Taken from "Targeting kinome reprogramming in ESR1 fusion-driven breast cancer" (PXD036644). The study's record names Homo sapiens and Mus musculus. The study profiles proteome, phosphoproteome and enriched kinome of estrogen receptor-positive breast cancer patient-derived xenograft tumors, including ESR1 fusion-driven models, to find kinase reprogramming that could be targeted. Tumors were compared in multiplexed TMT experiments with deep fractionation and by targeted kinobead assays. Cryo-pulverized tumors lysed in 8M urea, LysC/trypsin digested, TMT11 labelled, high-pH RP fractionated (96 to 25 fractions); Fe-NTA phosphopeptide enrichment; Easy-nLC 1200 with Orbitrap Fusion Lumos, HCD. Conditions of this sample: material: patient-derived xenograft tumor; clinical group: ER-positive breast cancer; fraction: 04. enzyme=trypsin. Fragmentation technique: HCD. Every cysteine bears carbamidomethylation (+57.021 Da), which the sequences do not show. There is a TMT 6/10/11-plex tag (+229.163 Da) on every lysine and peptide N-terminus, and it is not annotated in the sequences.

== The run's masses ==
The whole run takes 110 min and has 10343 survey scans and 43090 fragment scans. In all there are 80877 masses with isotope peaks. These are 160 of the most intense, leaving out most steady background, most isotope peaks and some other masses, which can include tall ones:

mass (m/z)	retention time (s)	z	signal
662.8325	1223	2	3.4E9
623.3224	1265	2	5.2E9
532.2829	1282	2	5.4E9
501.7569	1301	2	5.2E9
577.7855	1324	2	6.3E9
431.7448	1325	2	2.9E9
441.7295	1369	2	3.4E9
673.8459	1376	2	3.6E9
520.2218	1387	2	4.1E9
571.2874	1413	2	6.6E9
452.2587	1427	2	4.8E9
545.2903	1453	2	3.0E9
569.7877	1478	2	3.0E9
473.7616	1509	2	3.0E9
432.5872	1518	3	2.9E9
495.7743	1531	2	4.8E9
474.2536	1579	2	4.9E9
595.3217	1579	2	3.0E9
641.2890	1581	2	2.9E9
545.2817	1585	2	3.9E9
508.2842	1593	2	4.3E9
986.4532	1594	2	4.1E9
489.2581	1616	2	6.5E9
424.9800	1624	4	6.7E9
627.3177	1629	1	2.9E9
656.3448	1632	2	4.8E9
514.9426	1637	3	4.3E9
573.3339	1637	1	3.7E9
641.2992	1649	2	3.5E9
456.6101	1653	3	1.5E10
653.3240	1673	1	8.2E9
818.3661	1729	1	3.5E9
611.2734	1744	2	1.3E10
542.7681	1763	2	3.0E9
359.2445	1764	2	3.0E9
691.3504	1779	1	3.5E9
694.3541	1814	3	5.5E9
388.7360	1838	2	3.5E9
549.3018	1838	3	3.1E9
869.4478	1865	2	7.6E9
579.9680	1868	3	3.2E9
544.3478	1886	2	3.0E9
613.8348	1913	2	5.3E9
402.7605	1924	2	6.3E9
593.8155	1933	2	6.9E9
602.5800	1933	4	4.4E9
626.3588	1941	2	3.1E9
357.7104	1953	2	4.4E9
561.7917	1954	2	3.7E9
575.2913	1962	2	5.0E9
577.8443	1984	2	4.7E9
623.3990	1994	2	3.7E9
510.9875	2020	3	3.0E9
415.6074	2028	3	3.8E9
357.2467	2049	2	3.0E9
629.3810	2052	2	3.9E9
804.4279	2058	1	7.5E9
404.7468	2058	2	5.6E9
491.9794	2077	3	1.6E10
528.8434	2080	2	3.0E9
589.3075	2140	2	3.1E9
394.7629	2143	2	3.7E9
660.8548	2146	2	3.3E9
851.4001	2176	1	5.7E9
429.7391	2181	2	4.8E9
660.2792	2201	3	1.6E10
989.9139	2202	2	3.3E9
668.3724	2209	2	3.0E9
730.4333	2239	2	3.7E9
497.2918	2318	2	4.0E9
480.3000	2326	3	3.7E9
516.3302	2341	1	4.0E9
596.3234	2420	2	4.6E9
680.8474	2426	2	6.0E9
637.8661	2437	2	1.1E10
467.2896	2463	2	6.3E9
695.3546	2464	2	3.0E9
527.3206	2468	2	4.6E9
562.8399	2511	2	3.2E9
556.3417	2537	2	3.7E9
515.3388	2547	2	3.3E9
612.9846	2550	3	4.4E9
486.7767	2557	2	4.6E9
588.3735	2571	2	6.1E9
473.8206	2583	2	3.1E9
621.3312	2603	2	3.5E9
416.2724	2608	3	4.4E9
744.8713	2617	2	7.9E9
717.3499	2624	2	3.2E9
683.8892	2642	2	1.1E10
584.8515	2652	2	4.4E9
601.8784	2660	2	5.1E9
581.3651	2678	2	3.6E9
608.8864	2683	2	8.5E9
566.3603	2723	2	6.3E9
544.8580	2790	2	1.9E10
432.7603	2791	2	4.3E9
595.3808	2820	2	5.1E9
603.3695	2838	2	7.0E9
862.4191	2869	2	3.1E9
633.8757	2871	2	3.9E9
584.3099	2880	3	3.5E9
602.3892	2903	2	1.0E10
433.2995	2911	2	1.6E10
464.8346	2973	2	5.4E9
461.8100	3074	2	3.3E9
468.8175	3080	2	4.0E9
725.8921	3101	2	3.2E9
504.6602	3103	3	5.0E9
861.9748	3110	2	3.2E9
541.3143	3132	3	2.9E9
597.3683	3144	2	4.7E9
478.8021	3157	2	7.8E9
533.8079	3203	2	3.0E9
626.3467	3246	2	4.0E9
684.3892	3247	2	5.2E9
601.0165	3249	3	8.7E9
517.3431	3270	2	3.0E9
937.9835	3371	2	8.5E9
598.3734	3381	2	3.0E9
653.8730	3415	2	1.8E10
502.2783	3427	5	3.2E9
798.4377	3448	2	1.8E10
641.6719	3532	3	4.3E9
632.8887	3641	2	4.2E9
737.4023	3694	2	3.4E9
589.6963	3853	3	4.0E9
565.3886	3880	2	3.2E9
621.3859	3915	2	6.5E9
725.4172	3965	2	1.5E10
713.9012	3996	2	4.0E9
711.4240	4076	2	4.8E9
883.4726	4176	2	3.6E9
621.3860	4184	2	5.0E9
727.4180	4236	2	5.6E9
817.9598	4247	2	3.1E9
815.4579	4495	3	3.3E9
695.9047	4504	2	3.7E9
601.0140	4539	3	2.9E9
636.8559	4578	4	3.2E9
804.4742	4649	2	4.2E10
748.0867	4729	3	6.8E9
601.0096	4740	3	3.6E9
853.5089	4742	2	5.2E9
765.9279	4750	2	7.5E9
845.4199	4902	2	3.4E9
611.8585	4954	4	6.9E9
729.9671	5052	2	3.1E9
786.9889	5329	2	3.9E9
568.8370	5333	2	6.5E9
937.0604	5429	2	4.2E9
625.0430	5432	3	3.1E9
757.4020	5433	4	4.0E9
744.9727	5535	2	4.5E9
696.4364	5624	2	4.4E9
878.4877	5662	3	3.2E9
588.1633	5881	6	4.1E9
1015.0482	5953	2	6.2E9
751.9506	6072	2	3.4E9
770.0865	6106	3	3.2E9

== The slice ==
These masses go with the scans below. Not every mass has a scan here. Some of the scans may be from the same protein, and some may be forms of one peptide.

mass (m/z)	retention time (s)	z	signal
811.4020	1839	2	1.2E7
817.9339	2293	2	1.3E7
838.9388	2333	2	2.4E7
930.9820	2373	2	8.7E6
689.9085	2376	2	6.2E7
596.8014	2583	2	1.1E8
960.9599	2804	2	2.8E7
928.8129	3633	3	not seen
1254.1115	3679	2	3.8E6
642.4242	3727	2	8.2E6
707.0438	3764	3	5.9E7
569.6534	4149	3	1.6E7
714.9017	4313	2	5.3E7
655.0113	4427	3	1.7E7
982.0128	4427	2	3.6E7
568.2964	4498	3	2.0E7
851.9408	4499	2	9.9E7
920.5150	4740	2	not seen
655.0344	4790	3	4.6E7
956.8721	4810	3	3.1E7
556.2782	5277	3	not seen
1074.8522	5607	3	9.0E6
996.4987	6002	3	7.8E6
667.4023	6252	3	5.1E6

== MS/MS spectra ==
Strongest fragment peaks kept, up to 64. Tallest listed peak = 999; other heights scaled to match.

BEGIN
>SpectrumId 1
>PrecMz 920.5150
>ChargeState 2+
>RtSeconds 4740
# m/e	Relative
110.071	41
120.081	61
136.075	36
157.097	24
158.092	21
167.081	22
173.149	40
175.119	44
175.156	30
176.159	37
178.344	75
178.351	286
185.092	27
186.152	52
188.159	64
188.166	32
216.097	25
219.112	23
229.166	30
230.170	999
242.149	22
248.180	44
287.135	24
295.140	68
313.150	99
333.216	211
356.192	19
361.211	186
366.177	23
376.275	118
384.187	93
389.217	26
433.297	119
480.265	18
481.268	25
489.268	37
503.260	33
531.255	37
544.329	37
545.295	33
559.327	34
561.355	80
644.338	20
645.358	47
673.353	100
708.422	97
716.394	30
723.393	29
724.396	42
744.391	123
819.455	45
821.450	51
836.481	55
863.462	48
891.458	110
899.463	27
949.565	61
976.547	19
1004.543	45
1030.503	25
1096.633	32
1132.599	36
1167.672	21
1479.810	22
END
Fragment assignments: 120.081: imm F | 230.170: tag ion | 287.135: int(SQA) | 295.140: int(PSQ-H2O) | 313.150: int(PSQ) | 333.216: a1+ | 361.211: b1+ | 376.275: y1+ | 384.187: int(PSQA) | 389.217: int(FLQ) | 433.297: y2+ | 531.255: int(PSQAF) | 544.329: y3-NH3+ | 545.295: b3+ | 561.355: y3+ | 644.338: int(PSQAFL) | 645.358: a4+ | 673.353: b4+ | 708.422: y4+ | 716.394: a5+ | 744.391: b5+ | 819.455: y5-NH3+ | 836.481: y5+ | 863.462: a6+ | 891.458: b6+ | 949.565: y6+ | 976.547: a7+ | 1004.543: b7+ | 1096.633: y7+ | 1132.599: b8+ | 1167.672: y8+ | 1479.810: y11+
Leading candidate: MPSQAFLQFQGK (0.99)

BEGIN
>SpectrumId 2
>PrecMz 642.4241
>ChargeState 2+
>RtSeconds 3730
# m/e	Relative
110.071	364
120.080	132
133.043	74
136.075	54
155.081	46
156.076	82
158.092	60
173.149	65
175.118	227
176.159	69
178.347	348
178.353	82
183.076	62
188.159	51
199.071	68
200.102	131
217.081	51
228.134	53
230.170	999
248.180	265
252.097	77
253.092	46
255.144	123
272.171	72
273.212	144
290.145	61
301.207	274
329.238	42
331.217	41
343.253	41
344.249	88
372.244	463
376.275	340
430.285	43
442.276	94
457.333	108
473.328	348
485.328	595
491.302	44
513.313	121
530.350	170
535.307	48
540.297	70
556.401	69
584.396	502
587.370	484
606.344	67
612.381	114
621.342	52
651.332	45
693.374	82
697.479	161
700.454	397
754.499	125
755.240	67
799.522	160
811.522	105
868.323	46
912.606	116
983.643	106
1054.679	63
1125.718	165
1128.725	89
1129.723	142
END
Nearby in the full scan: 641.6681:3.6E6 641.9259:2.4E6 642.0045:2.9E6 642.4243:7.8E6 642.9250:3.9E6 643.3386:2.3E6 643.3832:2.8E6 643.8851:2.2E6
Fragment assignments: 155.081: int(GP) | 228.134: int(LGG) | 230.170: tag ion | 273.212: a1+ | 301.207: b1+ | 344.249: a2+ | 372.244: b2+ | 376.275: y1+ | 457.333: a3+ | 473.328: y2+ | 485.328: b3+ | 530.350: y3+ | 556.401: a4+ | 584.396: b4+ | 587.370: y4+ | 697.479: b5+ | 700.454: y5+ | 754.499: b6+ | 799.522: y6+ | 811.522: b7+ | 912.606: y7+ | 983.643: y8+
Leading candidate: AALVLGGPK (0.99)
Likely interfering peptide: GTFASLSELHCDK [z=3] - 491.302: y2+ | 535.307: b3+ | 606.344: b4+ | 651.332: y3+ | 693.374: b5+

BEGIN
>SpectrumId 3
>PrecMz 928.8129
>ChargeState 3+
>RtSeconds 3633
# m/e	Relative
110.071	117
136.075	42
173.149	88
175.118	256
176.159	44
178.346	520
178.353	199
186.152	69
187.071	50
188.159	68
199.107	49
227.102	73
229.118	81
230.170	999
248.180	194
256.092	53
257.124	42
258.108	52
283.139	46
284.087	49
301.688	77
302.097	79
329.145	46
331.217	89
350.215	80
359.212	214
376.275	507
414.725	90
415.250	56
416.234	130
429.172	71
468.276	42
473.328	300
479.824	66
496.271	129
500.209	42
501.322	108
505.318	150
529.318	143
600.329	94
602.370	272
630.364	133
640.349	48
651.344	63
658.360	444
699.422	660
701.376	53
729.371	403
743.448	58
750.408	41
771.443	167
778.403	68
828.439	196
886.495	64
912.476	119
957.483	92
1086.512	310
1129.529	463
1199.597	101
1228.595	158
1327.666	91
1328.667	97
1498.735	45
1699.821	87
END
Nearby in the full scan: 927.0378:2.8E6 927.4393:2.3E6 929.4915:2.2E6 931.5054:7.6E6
Fragment assignments: 230.170: tag ion | 258.108: int(GAE) | 284.087: int(EGD-H2O) | 301.688: y3++ | 302.097: int(EGD) | 350.215: y4++ | 376.275: y1+ | 415.250: b2+ | 505.318: y2+ | 600.329: b5+ | 602.370: y3+ | 699.422: y4+ | 701.376: a6+ | 729.371: b6+ | 828.439: b7+ | 957.483: b8+ | 1129.529: b10+ | 1228.595: b11+ | 1327.666: b12+ | 1328.667: b12+ isotope | 1699.821: b16+
Leading candidate: GQGGAEVEGDVVVEGSGESLPPEK (0.99)

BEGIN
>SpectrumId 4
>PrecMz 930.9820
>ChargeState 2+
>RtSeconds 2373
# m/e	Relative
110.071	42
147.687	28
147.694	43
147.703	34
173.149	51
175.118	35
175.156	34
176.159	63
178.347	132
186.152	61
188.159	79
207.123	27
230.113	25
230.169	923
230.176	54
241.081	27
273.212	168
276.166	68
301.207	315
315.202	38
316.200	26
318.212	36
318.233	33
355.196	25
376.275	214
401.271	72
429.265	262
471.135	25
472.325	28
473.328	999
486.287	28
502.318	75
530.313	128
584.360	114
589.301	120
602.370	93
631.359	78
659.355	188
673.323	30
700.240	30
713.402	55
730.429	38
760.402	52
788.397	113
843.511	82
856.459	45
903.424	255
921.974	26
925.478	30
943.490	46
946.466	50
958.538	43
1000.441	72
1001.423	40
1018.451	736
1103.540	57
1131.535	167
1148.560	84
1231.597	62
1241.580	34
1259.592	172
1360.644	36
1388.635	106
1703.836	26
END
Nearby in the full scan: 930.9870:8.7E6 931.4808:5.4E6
Fragment assignments: 230.113: int(QT) | 230.169: tag ion | 273.212: a1+ | 301.207: b1+ | 376.275: y1+ | 401.271: a2+ | 429.265: b2+ | 473.328: y2+ | 502.318: a3+ | 530.313: b3+ | 584.360: y3-H2O+ | 602.370: y3+ | 631.359: a4+ | 659.355: b4+ | 713.402: y4-NH3+ | 730.429: y4+ | 760.402: a5+ | 788.397: b5+ | 843.511: y5+ | 903.424: b6+ | 921.974: precursor-H2O++ | 958.538: y6+ | 1000.441: b7-H2O+ | 1001.423: b7-NH3+ | 1018.451: b7+ | 1103.540: a8+ | 1131.535: b8+ | 1231.597: a9+ | 1241.580: b9-H2O+ | 1259.592: b9+ | 1360.644: a10+ | 1388.635: b10+
Leading candidate: AQTEEDDLQEPK (0.99)

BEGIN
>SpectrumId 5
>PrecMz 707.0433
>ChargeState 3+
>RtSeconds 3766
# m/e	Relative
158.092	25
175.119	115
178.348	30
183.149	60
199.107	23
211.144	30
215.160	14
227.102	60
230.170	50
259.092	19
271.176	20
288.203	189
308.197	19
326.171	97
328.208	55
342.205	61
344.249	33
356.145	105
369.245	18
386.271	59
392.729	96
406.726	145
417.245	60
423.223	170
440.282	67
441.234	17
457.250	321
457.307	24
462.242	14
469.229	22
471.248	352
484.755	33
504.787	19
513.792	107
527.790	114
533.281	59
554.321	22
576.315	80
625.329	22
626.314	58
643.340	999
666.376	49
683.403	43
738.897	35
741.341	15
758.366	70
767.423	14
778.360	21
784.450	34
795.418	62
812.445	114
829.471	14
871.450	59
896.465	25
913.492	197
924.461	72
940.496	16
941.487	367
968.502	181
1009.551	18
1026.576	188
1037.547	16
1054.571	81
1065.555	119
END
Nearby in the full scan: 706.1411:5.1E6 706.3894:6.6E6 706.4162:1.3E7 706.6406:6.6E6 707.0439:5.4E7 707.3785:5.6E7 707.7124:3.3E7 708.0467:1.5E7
Fragment assignments: 158.092: y1-NH3+ | 175.119: y1+ | 183.149: int(LP-CO) | 199.107: int(PE-CO) | 211.144: int(LP) | 227.102: int(PE) | 230.170: tag ion | 259.092: int(EE) | 271.176: y2-NH3+ | 288.203: y2+ | 308.197: int(LPP) | 326.171: int(PLD) | 342.205: b4++ | 356.145: int(PEE) | 386.271: b1+ | 406.726: b5++ | 417.245: y3+ | 423.223: int(PPLD) | 440.282: b2-NH3+ | 457.307: b2+ | 462.242: b6-H2O++ | 469.229: int(EELP) | 471.248: b6++ | 484.755: y8++ | 527.790: b7++ | 533.281: y9++ | 576.315: b8++ | 625.329: y5-H2O+ | 626.314: y5-NH3+ | 643.340: y5+ | 666.376: b4-NH3+ | 683.403: b4+ | 738.897: b11++ | 741.341: y6-NH3+ | 758.366: y6+ | 784.450: a5+ | 795.418: b5-NH3+ | 812.445: b5+ | 871.450: y7+ | 913.492: a6+ | 924.461: b6-NH3+ | 941.487: b6+ | 968.502: y8+ | 1026.576: a7+ | 1037.547: b7-NH3+ | 1054.571: b7+ | 1065.555: y9+
Leading candidate: RAPEEELPPLDPEEIR (0.99)

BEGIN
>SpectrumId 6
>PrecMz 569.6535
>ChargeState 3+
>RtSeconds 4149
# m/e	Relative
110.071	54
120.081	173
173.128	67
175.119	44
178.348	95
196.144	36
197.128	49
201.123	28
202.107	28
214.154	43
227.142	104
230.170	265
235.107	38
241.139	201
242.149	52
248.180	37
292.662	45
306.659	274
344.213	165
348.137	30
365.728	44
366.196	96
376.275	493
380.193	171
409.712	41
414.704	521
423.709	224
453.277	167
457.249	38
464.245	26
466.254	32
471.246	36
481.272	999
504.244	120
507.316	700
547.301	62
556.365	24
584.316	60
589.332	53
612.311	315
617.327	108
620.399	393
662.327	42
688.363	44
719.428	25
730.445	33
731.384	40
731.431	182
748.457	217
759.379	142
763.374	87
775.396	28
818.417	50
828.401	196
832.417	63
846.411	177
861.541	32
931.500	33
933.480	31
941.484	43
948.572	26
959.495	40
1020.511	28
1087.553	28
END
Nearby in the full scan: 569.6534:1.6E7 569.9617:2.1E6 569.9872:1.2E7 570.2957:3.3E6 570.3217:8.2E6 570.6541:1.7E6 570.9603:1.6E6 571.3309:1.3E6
Fragment assignments: 110.071: imm H | 120.081: imm F | 173.128: int(SI-CO) | 201.123: int(SI) | 214.154: int(IQ-CO) | 230.170: tag ion | 235.107: int(FS) | 241.139: b2++ | 242.149: int(IQ) | 306.659: b3++ | 344.213: b1+ | 376.275: y1+ | 380.193: b4++ | 414.704: b5-H2O++ | 423.709: b5++ | 453.277: a2+ | 464.245: b2-NH3+ | 471.246: b6-H2O++ | 481.272: b2+ | 507.316: y2+ | 584.316: a3+ | 612.311: b3+ | 620.399: y3+ | 730.445: y4-H2O+ | 731.384: a4+ | 731.431: y4-NH3+ | 748.457: y4+ | 759.379: b4+ | 818.417: a5+ | 828.401: b5-H2O+ | 846.411: b5+ | 861.541: y5+ | 931.500: a6+ | 941.484: b6-H2O+ | 948.572: y6+ | 959.495: b6+ | 1087.553: b7+
Leading candidate: NHMFSIQIMK (0.99)

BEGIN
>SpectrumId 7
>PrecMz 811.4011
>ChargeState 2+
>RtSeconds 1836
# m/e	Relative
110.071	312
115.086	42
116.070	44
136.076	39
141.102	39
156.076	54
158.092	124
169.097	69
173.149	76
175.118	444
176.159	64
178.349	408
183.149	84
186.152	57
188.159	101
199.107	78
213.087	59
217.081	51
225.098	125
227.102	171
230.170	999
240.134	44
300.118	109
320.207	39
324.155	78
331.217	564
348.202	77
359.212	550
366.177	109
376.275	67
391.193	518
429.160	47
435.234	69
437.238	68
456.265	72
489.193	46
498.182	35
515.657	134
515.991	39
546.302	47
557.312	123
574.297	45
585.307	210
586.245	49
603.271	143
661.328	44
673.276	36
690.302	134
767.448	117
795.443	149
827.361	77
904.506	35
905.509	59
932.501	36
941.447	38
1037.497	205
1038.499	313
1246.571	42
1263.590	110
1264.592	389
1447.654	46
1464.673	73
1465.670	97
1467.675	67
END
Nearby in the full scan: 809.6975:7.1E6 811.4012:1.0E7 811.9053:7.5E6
Fragment assignments: 110.071: imm H | 158.092: y1-NH3+ | 175.118: y1+ | 199.107: int(PE-CO) | 213.087: int(PD) | 217.081: int(SE) | 225.098: int(HS) | 227.102: int(PE) | 230.170: tag ion | 300.118: int(SPD) | 324.155: int(PEP) | 331.217: a1+ | 348.202: int(PLH) | 359.212: b1+ | 391.193: y3+ | 429.160: int(PDSE) | 435.234: int(PLHS) | 437.238: int(PEPL) | 456.265: b2+ | 489.193: y4-NH3+ | 557.312: a3+ | 574.297: int(PEPLH) | 585.307: b3+ | 586.245: y5-NH3+ | 603.271: y5+ | 661.328: int(PEPLHS) | 673.276: y6-NH3+ | 690.302: y6+ | 767.448: a5+ | 795.443: b5+ | 827.361: y7+ | 904.506: a6+ | 932.501: b6+ | 1037.497: y9+ | 1246.571: y11-NH3+ | 1263.590: y11+
Leading candidate: EPEPLHSPDSER (0.99)

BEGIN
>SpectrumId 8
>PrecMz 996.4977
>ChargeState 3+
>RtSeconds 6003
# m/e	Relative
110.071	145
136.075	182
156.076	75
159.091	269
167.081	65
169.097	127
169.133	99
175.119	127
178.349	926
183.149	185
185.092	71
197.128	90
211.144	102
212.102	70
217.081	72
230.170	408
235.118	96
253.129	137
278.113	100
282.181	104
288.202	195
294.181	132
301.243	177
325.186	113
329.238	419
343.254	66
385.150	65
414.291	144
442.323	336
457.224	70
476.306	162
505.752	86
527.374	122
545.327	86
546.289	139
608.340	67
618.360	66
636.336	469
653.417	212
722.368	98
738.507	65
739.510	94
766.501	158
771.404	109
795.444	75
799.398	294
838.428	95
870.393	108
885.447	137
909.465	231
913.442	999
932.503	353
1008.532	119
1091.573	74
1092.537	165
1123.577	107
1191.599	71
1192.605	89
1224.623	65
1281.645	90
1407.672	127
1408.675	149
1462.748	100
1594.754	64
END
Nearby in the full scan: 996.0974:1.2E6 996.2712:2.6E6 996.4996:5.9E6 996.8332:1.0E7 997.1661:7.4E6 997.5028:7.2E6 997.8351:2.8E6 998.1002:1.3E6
Fragment assignments: -
Leading candidate: no confident match

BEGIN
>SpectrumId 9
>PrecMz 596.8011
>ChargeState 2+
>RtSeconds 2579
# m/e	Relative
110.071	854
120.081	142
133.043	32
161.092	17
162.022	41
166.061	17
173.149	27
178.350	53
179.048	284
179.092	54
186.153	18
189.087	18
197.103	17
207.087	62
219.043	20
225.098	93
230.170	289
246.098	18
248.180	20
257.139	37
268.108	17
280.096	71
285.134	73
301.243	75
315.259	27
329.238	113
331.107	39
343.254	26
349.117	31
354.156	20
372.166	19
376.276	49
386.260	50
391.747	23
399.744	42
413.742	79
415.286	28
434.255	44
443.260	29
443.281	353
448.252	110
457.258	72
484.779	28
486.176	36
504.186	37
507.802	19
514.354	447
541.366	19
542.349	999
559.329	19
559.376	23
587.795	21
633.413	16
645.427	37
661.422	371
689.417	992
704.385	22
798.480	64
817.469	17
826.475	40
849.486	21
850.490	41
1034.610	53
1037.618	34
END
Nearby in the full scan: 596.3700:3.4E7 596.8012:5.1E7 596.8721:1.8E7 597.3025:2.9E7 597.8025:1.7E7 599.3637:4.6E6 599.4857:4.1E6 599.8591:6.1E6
Fragment assignments: 110.071: imm H | 120.081: imm F | 133.043: imm C(cam) | 161.092: int(ST-CO) | 179.048: y1+ | 189.087: int(ST) | 197.103: int(HS-CO) | 207.087: int(HS-H2O) | 225.098: int(HS) | 230.170: tag ion | 257.139: int(FH-CO) | 280.096: y2+ | 285.134: int(FH) | 301.243: a1+ | 329.238: b1+ | 349.117: y3-H2O+ | 354.156: int(FHS-H2O) | 372.166: int(FHS) | 386.260: b2+ | 413.742: b6++ | 415.286: a3+ | 443.281: b3+ | 448.252: b7-H2O++ | 457.258: b7++ | 486.176: y4-H2O+ | 504.186: y4+ | 514.354: a4+ | 542.349: b4+ | 587.795: precursor-H2O++ | 661.422: a5+ | 689.417: b5+ | 798.480: a6+ | 826.475: b6+
Leading candidate: VGGVFHSTC (0.99)

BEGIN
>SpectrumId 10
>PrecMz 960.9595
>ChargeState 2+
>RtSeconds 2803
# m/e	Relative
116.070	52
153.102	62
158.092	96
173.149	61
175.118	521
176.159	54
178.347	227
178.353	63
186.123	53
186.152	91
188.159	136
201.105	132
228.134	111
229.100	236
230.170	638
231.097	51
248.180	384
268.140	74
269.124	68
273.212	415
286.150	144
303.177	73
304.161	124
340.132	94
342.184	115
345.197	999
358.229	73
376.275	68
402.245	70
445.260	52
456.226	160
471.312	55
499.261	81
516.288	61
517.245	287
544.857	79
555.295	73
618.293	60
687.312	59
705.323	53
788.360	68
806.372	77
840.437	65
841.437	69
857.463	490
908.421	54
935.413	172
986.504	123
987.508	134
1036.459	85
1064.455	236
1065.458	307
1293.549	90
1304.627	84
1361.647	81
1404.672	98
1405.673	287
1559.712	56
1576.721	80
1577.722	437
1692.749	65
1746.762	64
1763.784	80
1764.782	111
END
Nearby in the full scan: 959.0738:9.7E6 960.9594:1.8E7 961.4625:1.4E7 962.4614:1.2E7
Fragment assignments: 158.092: y1-NH3+ | 175.118: y1+ | 201.105: int(PM-CO) | 228.134: int(LN) | 229.100: int(PM) | 230.170: tag ion | 231.097: int(TE) | 286.150: y2-NH3+ | 303.177: y2+ | 342.184: int(PML) | 345.197: b1+ | 402.245: y3+ | 456.226: int(PMLN) | 499.261: y4-NH3+ | 516.288: y4+ | 517.245: b3+ | 555.295: int(PMLNV) | 618.293: b4+ | 687.312: b5-H2O+ | 705.323: b5+ | 788.360: b6-H2O+ | 806.372: b6+ | 840.437: y7-NH3+ | 841.437: y7-NH3+ isotope | 857.463: y7+ | 935.413: b7+ | 986.504: y8+ | 987.508: y8+ isotope | 1036.459: a8+ | 1064.455: b8+ | 1065.458: b8+ isotope | 1404.672: y12+ | 1576.721: y14+
Leading candidate: N[Deamidated]GDTSTEEPMLNVQR (0.99)

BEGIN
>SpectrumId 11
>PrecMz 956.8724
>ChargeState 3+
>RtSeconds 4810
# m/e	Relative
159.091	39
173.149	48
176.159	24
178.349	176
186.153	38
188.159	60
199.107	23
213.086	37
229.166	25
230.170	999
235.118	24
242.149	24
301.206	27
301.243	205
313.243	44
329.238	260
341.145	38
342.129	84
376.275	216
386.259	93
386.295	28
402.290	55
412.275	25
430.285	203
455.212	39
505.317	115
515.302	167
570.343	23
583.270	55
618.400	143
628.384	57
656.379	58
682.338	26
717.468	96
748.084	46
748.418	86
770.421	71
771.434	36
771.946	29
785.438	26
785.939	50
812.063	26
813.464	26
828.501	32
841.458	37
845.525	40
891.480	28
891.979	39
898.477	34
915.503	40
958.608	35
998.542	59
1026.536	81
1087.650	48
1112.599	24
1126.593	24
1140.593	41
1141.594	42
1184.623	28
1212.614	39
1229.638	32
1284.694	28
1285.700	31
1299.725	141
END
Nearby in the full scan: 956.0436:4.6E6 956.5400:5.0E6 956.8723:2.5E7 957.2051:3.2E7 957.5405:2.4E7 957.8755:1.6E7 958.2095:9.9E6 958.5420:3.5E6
Fragment assignments: 159.091: imm W | 199.107: int(TP) | 213.086: int(PD) | 230.170: tag ion | 242.149: int(LQ) | 301.243: a1+ | 329.238: b1+ | 341.145: int(PEN) | 342.129: int(PDE) | 376.275: y1+ | 402.290: a2+ | 412.275: b2-H2O+ | 430.285: b2+ | 455.212: int(PDEL) | 505.317: y2+ | 570.343: int(KPD) | 583.270: int(PDELQ) | 618.400: y3+ | 628.384: a4+ | 656.379: b4+ | 682.338: int(PDELQV) | 717.468: y4+ | 770.421: b5+ | 785.438: b10++ | 813.464: a6+ | 828.501: y5-NH3+ | 841.458: b6+ | 845.525: y5+ | 891.480: b12++ | 891.979: b12++ isotope | 898.477: b7+ | 958.608: y6+ | 998.542: a8+ | 1026.536: b8+ | 1087.650: y7+ | 1184.623: a9+ | 1212.614: b9+ | 1299.725: y9+
Leading candidate: VTPENAGQWKPDELQVLEK (0.99)

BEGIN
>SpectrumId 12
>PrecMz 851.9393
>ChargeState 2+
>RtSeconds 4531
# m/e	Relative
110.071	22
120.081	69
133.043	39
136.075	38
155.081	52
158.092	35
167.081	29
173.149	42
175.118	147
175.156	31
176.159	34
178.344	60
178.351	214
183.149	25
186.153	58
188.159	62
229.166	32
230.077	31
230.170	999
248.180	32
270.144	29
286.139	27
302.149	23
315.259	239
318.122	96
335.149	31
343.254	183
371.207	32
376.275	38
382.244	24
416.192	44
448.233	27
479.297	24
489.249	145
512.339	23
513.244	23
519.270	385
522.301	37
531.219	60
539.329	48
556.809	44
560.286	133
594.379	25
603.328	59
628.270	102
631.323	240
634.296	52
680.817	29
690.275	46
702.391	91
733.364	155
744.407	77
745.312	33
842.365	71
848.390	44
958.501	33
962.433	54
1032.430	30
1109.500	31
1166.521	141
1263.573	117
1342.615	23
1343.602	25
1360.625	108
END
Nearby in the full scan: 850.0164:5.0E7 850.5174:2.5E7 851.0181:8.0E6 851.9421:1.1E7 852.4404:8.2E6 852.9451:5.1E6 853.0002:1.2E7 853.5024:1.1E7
Fragment assignments: 120.081: imm F | 133.043: imm C(cam) | 158.092: y1-NH3+ | 175.118: y1+ | 230.170: tag ion | 286.139: int(VDA) | 302.149: int(PGF) | 315.259: a1+ | 318.122: y2-NH3+ | 335.149: y2+ | 343.254: b1+ | 416.192: int(PGFN) | 448.233: y3+ | 513.244: int(PPGFN) | 519.270: y4+ | 531.219: int(PGFND) | 594.379: b4+ | 628.270: int(PPGFND) | 634.296: y5+ | 680.817: y12++ | 733.364: y6+ | 848.390: y7+ | 962.433: y8+ | 1109.500: y9+ | 1166.521: y10+ | 1263.573: y11+ | 1342.615: y12-H2O+ | 1343.602: y12-NH3+ | 1360.625: y12+
Leading candidate: LPPGFNDVDALCR (0.99)

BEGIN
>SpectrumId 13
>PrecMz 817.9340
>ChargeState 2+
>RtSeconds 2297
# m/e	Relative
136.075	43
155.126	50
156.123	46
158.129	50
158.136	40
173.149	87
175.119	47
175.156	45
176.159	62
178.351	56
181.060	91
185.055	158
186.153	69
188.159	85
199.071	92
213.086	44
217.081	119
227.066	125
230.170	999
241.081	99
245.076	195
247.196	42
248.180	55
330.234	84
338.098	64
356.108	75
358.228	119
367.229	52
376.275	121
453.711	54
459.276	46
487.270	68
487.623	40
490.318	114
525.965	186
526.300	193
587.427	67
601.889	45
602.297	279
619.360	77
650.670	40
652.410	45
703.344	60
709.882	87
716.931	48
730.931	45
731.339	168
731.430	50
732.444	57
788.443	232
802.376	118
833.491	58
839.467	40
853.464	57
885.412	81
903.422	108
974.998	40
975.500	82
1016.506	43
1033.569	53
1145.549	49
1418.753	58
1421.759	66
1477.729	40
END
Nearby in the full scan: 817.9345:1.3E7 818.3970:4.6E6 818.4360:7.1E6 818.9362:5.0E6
Fragment assignments: 230.170: tag ion | 330.234: a1+ | 358.228: b1+ | 376.275: y1+ | 459.276: a2+ | 487.270: b2+ | 490.318: y2+ | 602.297: b3+ | 619.360: y3+ | 703.344: a4+ | 731.339: b4+ | 732.444: y4+ | 802.376: b5+ | 833.491: y5+ | 885.412: b6-H2O+ | 903.422: b6+ | 1016.506: b7+ | 1033.569: y7+ | 1145.549: b8+
Leading candidate: QEDEATLENK (0.99)

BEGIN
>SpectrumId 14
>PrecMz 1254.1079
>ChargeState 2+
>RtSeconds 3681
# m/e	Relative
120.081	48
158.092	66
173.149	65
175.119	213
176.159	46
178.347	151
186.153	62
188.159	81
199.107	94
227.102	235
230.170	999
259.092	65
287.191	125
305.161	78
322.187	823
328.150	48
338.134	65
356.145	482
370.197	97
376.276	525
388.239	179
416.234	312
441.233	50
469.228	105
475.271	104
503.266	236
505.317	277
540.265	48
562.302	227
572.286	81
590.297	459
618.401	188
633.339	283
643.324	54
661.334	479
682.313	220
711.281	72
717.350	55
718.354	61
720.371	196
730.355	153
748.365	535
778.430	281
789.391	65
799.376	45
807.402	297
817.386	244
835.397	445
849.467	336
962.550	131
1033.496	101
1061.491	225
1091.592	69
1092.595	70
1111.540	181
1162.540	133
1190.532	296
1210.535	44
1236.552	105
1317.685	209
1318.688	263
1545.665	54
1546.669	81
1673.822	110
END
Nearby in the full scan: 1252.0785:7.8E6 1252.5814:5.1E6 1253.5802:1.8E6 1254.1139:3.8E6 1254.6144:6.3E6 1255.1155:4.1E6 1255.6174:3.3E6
Fragment assignments: 199.107: int(PE-CO) | 227.102: int(PE) | 230.170: tag ion | 259.092: int(EE) | 287.191: b1+ | 338.134: int(PEE-H2O) | 356.145: int(PEE) | 376.276: y1+ | 388.239: a2+ | 416.234: b2+ | 469.228: int(PEEI) | 475.271: a3+ | 503.266: b3+ | 505.317: y2+ | 540.265: int(PEEIA) | 562.302: a4+ | 572.286: b4-H2O+ | 590.297: b4+ | 618.401: y3+ | 633.339: a5+ | 643.324: b5-H2O+ | 661.334: b5+ | 711.281: int(PEEPEE) | 720.371: a6+ | 730.355: b6-H2O+ | 748.365: b6+ | 778.430: y4+ | 807.402: a7+ | 817.386: b7-H2O+ | 835.397: b7+ | 849.467: y5+ | 962.550: y6+ | 1033.496: a9+ | 1061.491: b9+ | 1091.592: y7+ | 1092.595: y7+ isotope | 1162.540: a10+ | 1190.532: b10+ | 1317.685: y9+ | 1318.688: y9+ isotope | 1545.665: b13+ | 1546.669: b13+ isotope
Leading candidate: GESSASSPEEPEEIACLEK (0.99)

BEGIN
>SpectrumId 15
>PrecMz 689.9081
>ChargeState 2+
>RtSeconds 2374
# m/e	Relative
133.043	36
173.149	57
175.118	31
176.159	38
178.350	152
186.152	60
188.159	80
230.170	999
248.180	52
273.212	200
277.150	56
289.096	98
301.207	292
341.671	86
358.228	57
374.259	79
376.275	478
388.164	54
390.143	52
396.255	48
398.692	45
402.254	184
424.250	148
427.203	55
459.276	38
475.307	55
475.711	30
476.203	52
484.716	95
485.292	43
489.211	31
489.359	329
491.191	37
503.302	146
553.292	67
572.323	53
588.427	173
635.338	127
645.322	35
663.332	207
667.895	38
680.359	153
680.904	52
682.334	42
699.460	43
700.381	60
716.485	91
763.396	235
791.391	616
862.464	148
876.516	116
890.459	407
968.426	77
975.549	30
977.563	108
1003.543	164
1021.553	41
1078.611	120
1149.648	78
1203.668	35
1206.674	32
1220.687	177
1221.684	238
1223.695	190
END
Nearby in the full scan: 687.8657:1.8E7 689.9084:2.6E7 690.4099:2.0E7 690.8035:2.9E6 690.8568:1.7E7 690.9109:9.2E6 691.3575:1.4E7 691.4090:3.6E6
Fragment assignments: 133.043: imm C(cam) | 230.170: tag ion | 273.212: a1+ | 289.096: int(CQ) | 301.207: b1+ | 374.259: a2+ | 376.275: y1+ | 388.164: int(CQV) | 390.143: int(TCQ) | 402.254: b2+ | 475.307: a3+ | 485.292: b3-H2O+ | 489.211: int(TCQV) | 489.359: y2+ | 491.191: int(TTCQ) | 503.302: b3+ | 588.427: y3+ | 635.338: a4+ | 645.322: b4-H2O+ | 663.332: b4+ | 680.904: precursor-H2O++ | 699.460: y4-NH3+ | 716.485: y4+ | 763.396: a5+ | 791.391: b5+ | 862.464: a6+ | 876.516: y5+ | 890.459: b6+ | 975.549: a7+ | 977.563: y6+ | 1003.543: b7+ | 1078.611: y7+
Leading candidate: ATTCQVIK (0.99)

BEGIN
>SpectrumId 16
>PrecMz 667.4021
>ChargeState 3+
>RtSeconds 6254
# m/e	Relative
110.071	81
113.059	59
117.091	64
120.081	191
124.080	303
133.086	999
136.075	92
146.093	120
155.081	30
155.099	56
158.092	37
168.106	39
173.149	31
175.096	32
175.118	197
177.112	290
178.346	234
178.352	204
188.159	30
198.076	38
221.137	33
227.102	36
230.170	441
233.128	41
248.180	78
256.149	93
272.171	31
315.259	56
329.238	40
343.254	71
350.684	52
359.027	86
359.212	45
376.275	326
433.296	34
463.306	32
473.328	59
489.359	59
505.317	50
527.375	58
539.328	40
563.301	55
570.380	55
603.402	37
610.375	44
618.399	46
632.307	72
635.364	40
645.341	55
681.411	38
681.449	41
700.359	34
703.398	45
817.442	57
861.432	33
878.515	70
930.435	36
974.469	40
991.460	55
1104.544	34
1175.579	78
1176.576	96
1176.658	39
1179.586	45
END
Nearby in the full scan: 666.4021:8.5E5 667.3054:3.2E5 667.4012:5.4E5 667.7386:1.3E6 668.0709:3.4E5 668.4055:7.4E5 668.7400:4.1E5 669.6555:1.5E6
Fragment assignments: -
Leading candidate: unknown

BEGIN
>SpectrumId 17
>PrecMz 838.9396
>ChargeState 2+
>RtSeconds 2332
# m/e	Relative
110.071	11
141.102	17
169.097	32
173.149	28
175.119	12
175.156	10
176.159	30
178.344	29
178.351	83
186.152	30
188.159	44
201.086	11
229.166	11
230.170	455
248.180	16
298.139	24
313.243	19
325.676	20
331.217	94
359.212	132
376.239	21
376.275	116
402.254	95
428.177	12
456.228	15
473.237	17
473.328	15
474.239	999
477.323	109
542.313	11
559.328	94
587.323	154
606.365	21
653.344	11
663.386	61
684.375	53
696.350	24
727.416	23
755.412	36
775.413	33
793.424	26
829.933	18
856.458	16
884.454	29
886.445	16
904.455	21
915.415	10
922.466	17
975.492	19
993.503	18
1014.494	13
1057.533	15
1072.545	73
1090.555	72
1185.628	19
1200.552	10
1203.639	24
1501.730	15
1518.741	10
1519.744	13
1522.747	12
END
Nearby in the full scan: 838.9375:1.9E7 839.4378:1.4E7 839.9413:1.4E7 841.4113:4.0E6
Fragment assignments: -
Leading candidate: none found

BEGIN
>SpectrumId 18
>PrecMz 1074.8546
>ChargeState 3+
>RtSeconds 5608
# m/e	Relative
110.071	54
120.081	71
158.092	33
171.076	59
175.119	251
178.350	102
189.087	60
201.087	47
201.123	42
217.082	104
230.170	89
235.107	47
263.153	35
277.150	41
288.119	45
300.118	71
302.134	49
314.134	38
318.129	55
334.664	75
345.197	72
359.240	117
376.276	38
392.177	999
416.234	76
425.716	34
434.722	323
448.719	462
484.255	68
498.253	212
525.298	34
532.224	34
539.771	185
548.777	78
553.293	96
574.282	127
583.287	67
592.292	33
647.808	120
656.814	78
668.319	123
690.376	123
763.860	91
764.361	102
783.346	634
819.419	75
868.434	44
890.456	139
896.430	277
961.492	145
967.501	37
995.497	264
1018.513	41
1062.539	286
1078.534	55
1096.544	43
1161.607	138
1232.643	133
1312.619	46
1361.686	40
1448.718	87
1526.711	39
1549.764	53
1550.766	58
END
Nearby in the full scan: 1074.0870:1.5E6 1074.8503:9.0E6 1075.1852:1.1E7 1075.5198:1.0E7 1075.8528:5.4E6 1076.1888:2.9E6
Fragment assignments: 110.071: imm H | 120.081: imm F | 158.092: y1-NH3+ | 171.076: int(TS-H2O) | 175.119: y1+ | 189.087: int(TS) | 201.087: int(EA) | 201.123: int(VT) | 217.082: int(SE) | 230.170: tag ion | 277.150: b3++ | 288.119: int(SEA) | 300.118: int(TSE-H2O) | 302.134: int(AET) | 318.129: int(TSE) | 334.664: b4++ | 345.197: b1+ | 359.240: y3+ | 392.177: b5++ | 416.234: b2+ | 448.719: b6++ | 498.253: b7++ | 525.298: a3+ | 539.771: b8-H2O++ | 548.777: b8++ | 553.293: b3+ | 583.287: b9-H2O++ | 592.292: b9++ | 647.808: b10-H2O++ | 656.814: b10++ | 668.319: b4+ | 690.376: y6+ | 763.860: b12++ | 764.361: b12++ isotope | 783.346: b5+ | 819.419: y7+ | 868.434: a6+ | 890.456: y8+ | 896.430: b6+ | 961.492: y9+ | 967.501: a7+ | 995.497: b7+ | 1062.539: y10+ | 1078.534: b8-H2O+ | 1096.544: b8+ | 1161.607: y11+ | 1232.643: y12+ | 1312.619: b10+ | 1361.686: y13+ | 1448.718: y14+ | 1526.711: b12+ | 1549.764: y15+ | 1550.766: y15+ isotope
Leading candidate: DAHDDIVTSEVDFTSEAVTAAETTEALR (0.99)

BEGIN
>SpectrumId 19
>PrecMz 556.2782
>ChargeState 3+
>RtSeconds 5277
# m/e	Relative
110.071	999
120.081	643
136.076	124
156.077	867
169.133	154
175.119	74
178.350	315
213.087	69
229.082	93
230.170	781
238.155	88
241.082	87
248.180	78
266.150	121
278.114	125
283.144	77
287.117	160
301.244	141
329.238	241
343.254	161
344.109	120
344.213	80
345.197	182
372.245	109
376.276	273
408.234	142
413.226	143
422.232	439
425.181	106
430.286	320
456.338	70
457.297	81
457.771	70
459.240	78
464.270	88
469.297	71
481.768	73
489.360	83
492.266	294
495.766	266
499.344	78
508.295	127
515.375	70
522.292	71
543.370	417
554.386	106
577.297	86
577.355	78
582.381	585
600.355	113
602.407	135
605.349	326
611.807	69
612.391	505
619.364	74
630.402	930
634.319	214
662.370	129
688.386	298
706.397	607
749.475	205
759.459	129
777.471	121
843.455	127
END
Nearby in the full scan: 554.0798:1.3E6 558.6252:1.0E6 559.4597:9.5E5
Fragment assignments: 110.071: imm H | 120.081: imm F | 136.076: imm Y | 156.077: y1+ | 230.170: tag ion | 278.114: int(YN) | 287.117: y2+ | 345.197: b1+ | 413.226: b5-H2O++ | 422.232: b5++ | 425.181: int(FYN) | 464.270: a2+ | 492.266: b2+ | 495.766: b6++ | 577.297: b7++ | 577.355: a3+ | 605.349: b3+ | 634.319: b8++ | 688.386: b4-H2O+ | 706.397: b4+ | 843.455: b5+
Leading candidate: DFLTHFYNIMH (0.99)

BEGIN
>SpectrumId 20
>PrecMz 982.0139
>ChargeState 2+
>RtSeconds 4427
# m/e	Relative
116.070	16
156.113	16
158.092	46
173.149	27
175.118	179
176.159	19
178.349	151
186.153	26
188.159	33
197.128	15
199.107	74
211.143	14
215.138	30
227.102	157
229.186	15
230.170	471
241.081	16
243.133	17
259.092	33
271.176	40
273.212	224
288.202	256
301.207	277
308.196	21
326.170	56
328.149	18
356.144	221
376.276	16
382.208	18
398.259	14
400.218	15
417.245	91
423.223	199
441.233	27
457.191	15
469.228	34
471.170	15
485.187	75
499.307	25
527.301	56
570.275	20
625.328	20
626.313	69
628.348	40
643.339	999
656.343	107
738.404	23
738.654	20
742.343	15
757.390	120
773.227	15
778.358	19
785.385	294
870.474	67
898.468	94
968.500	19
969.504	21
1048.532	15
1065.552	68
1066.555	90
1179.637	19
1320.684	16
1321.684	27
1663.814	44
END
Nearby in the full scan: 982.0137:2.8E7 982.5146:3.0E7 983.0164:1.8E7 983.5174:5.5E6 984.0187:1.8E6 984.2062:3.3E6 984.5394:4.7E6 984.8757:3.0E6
Against scan 5, this peptide measures about 156.09 Da lighter. Recurring here: that scan's y1+, y2+, y3+, y5+, y8+ and y9+. Shifted by that mass: that scan's b2+ to 301.207 (b1+ here), b4+ to 527.301 (b3+ here), b5+ to 656.343 (b4+ here), b6+ to 785.385 (b5+ here), b7+ to 898.468 (b6+ here).
Fragment assignments: 158.092: y1-NH3+ | 175.118: y1+ | 199.107: int(PE-CO) | 211.143: int(LP) | 215.138: int(EL-CO) | 227.102: int(PE) | 230.170: tag ion | 241.081: int(EE-H2O) | 243.133: int(EL) | 259.092: int(EE) | 271.176: y2-NH3+ | 273.212: a1+ | 288.202: y2+ | 301.207: b1+ | 308.196: int(LPP) | 326.170: int(PLD) | 356.144: int(PEE) | 398.259: b2+ | 400.218: y3-NH3+ | 417.245: y3+ | 423.223: int(PPLD) | 469.228: int(EELP) | 471.170: int(DPEE) | 485.187: int(PEEE) | 499.307: a3+ | 527.301: b3+ | 625.328: y5-H2O+ | 626.313: y5-NH3+ | 628.348: a4+ | 643.339: y5+ | 656.343: b4+ | 757.390: a5+ | 785.385: b5+ | 870.474: a6+ | 898.468: b6+ | 968.500: y8+ | 969.504: y8+ isotope | 1048.532: y9-NH3+ | 1065.552: y9+ | 1066.555: y9+ isotope | 1320.684: b10+
Leading candidate: APEEELPPLDPEEIR (0.99)

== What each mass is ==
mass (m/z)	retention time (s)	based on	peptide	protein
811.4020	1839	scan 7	EPEPLHSPDSER	RALGAPA1
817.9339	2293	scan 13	QEDEATLENK	FAAH2
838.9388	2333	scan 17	unknown	-
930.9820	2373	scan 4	AQTEEDDLQEPK	Akap12
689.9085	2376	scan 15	ATTCQVIK	Akap12
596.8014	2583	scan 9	VGGVFHSTC	AAMDC
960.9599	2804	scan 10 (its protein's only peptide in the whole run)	N[Deamidated]GDTSTEEPMLNVQR	MRPS34 (rests on one peptide)
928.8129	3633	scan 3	GQGGAEVEGDVVVEGSGESLPPEK	Akap12
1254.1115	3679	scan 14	GESSASSPEEPEEIACLEK	Akap12
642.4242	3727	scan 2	AALVLGGPK	FAAH2
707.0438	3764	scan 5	RAPEEELPPLDPEEIR	RAVER1
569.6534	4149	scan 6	NHMFSIQIMK	RALGAPA1
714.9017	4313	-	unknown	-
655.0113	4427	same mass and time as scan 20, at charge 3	APEEELPPLDPEEIR	RAVER1
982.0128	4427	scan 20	APEEELPPLDPEEIR	RAVER1
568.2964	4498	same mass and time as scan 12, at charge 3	LPPGFNDVDALCR	RAVER1
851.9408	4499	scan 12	LPPGFNDVDALCR	RAVER1
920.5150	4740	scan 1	MPSQAFLQFQGK	RALGAPA1
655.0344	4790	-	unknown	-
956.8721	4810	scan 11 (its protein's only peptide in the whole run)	VTPENAGQWKPDELQVLEK	MED14 (rests on one peptide)
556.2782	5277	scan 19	DFLTHFYNIMH	RALGAPA1
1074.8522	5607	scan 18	DAHDDIVTSEVDFTSEAVTAAETTEALR	Akap12
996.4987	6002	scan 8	unknown	-
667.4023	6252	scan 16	unknown	-

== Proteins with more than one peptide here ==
- Scans 1, 6, 7 and 19: 4 peptides of Ral GTPase-activating protein subunit alpha-1 (RALGAPA1, Q6GYQ0, Homo sapiens). These scans cover residues 596-607, 1167-1177, 1472-1483 and 1938-1947 of its 2036 residues.
- Scans 2 and 13: 2 peptides of Fatty-acid amide hydrolase 2 (FAAH2, Q6GMR7, Homo sapiens). These scans cover residues 27-35 and 111-120 of its 532 residues.
- Scans 3, 4, 14, 15 and 18: 5 peptides of A-kinase anchor protein 12 (Akap12, Q9WTQ5, Mus musculus). These scans cover residues 407-430, 549-567, 938-965, 1110-1117 and 1667-1678 of its 1684 residues.
- Scans 5, 12 and 20: 3 peptides of Ribonucleoprotein PTB-binding 1 (RAVER1, Q8IY67, Homo sapiens). These scans cover residues 30-45 and 228-240 of its 606 residues.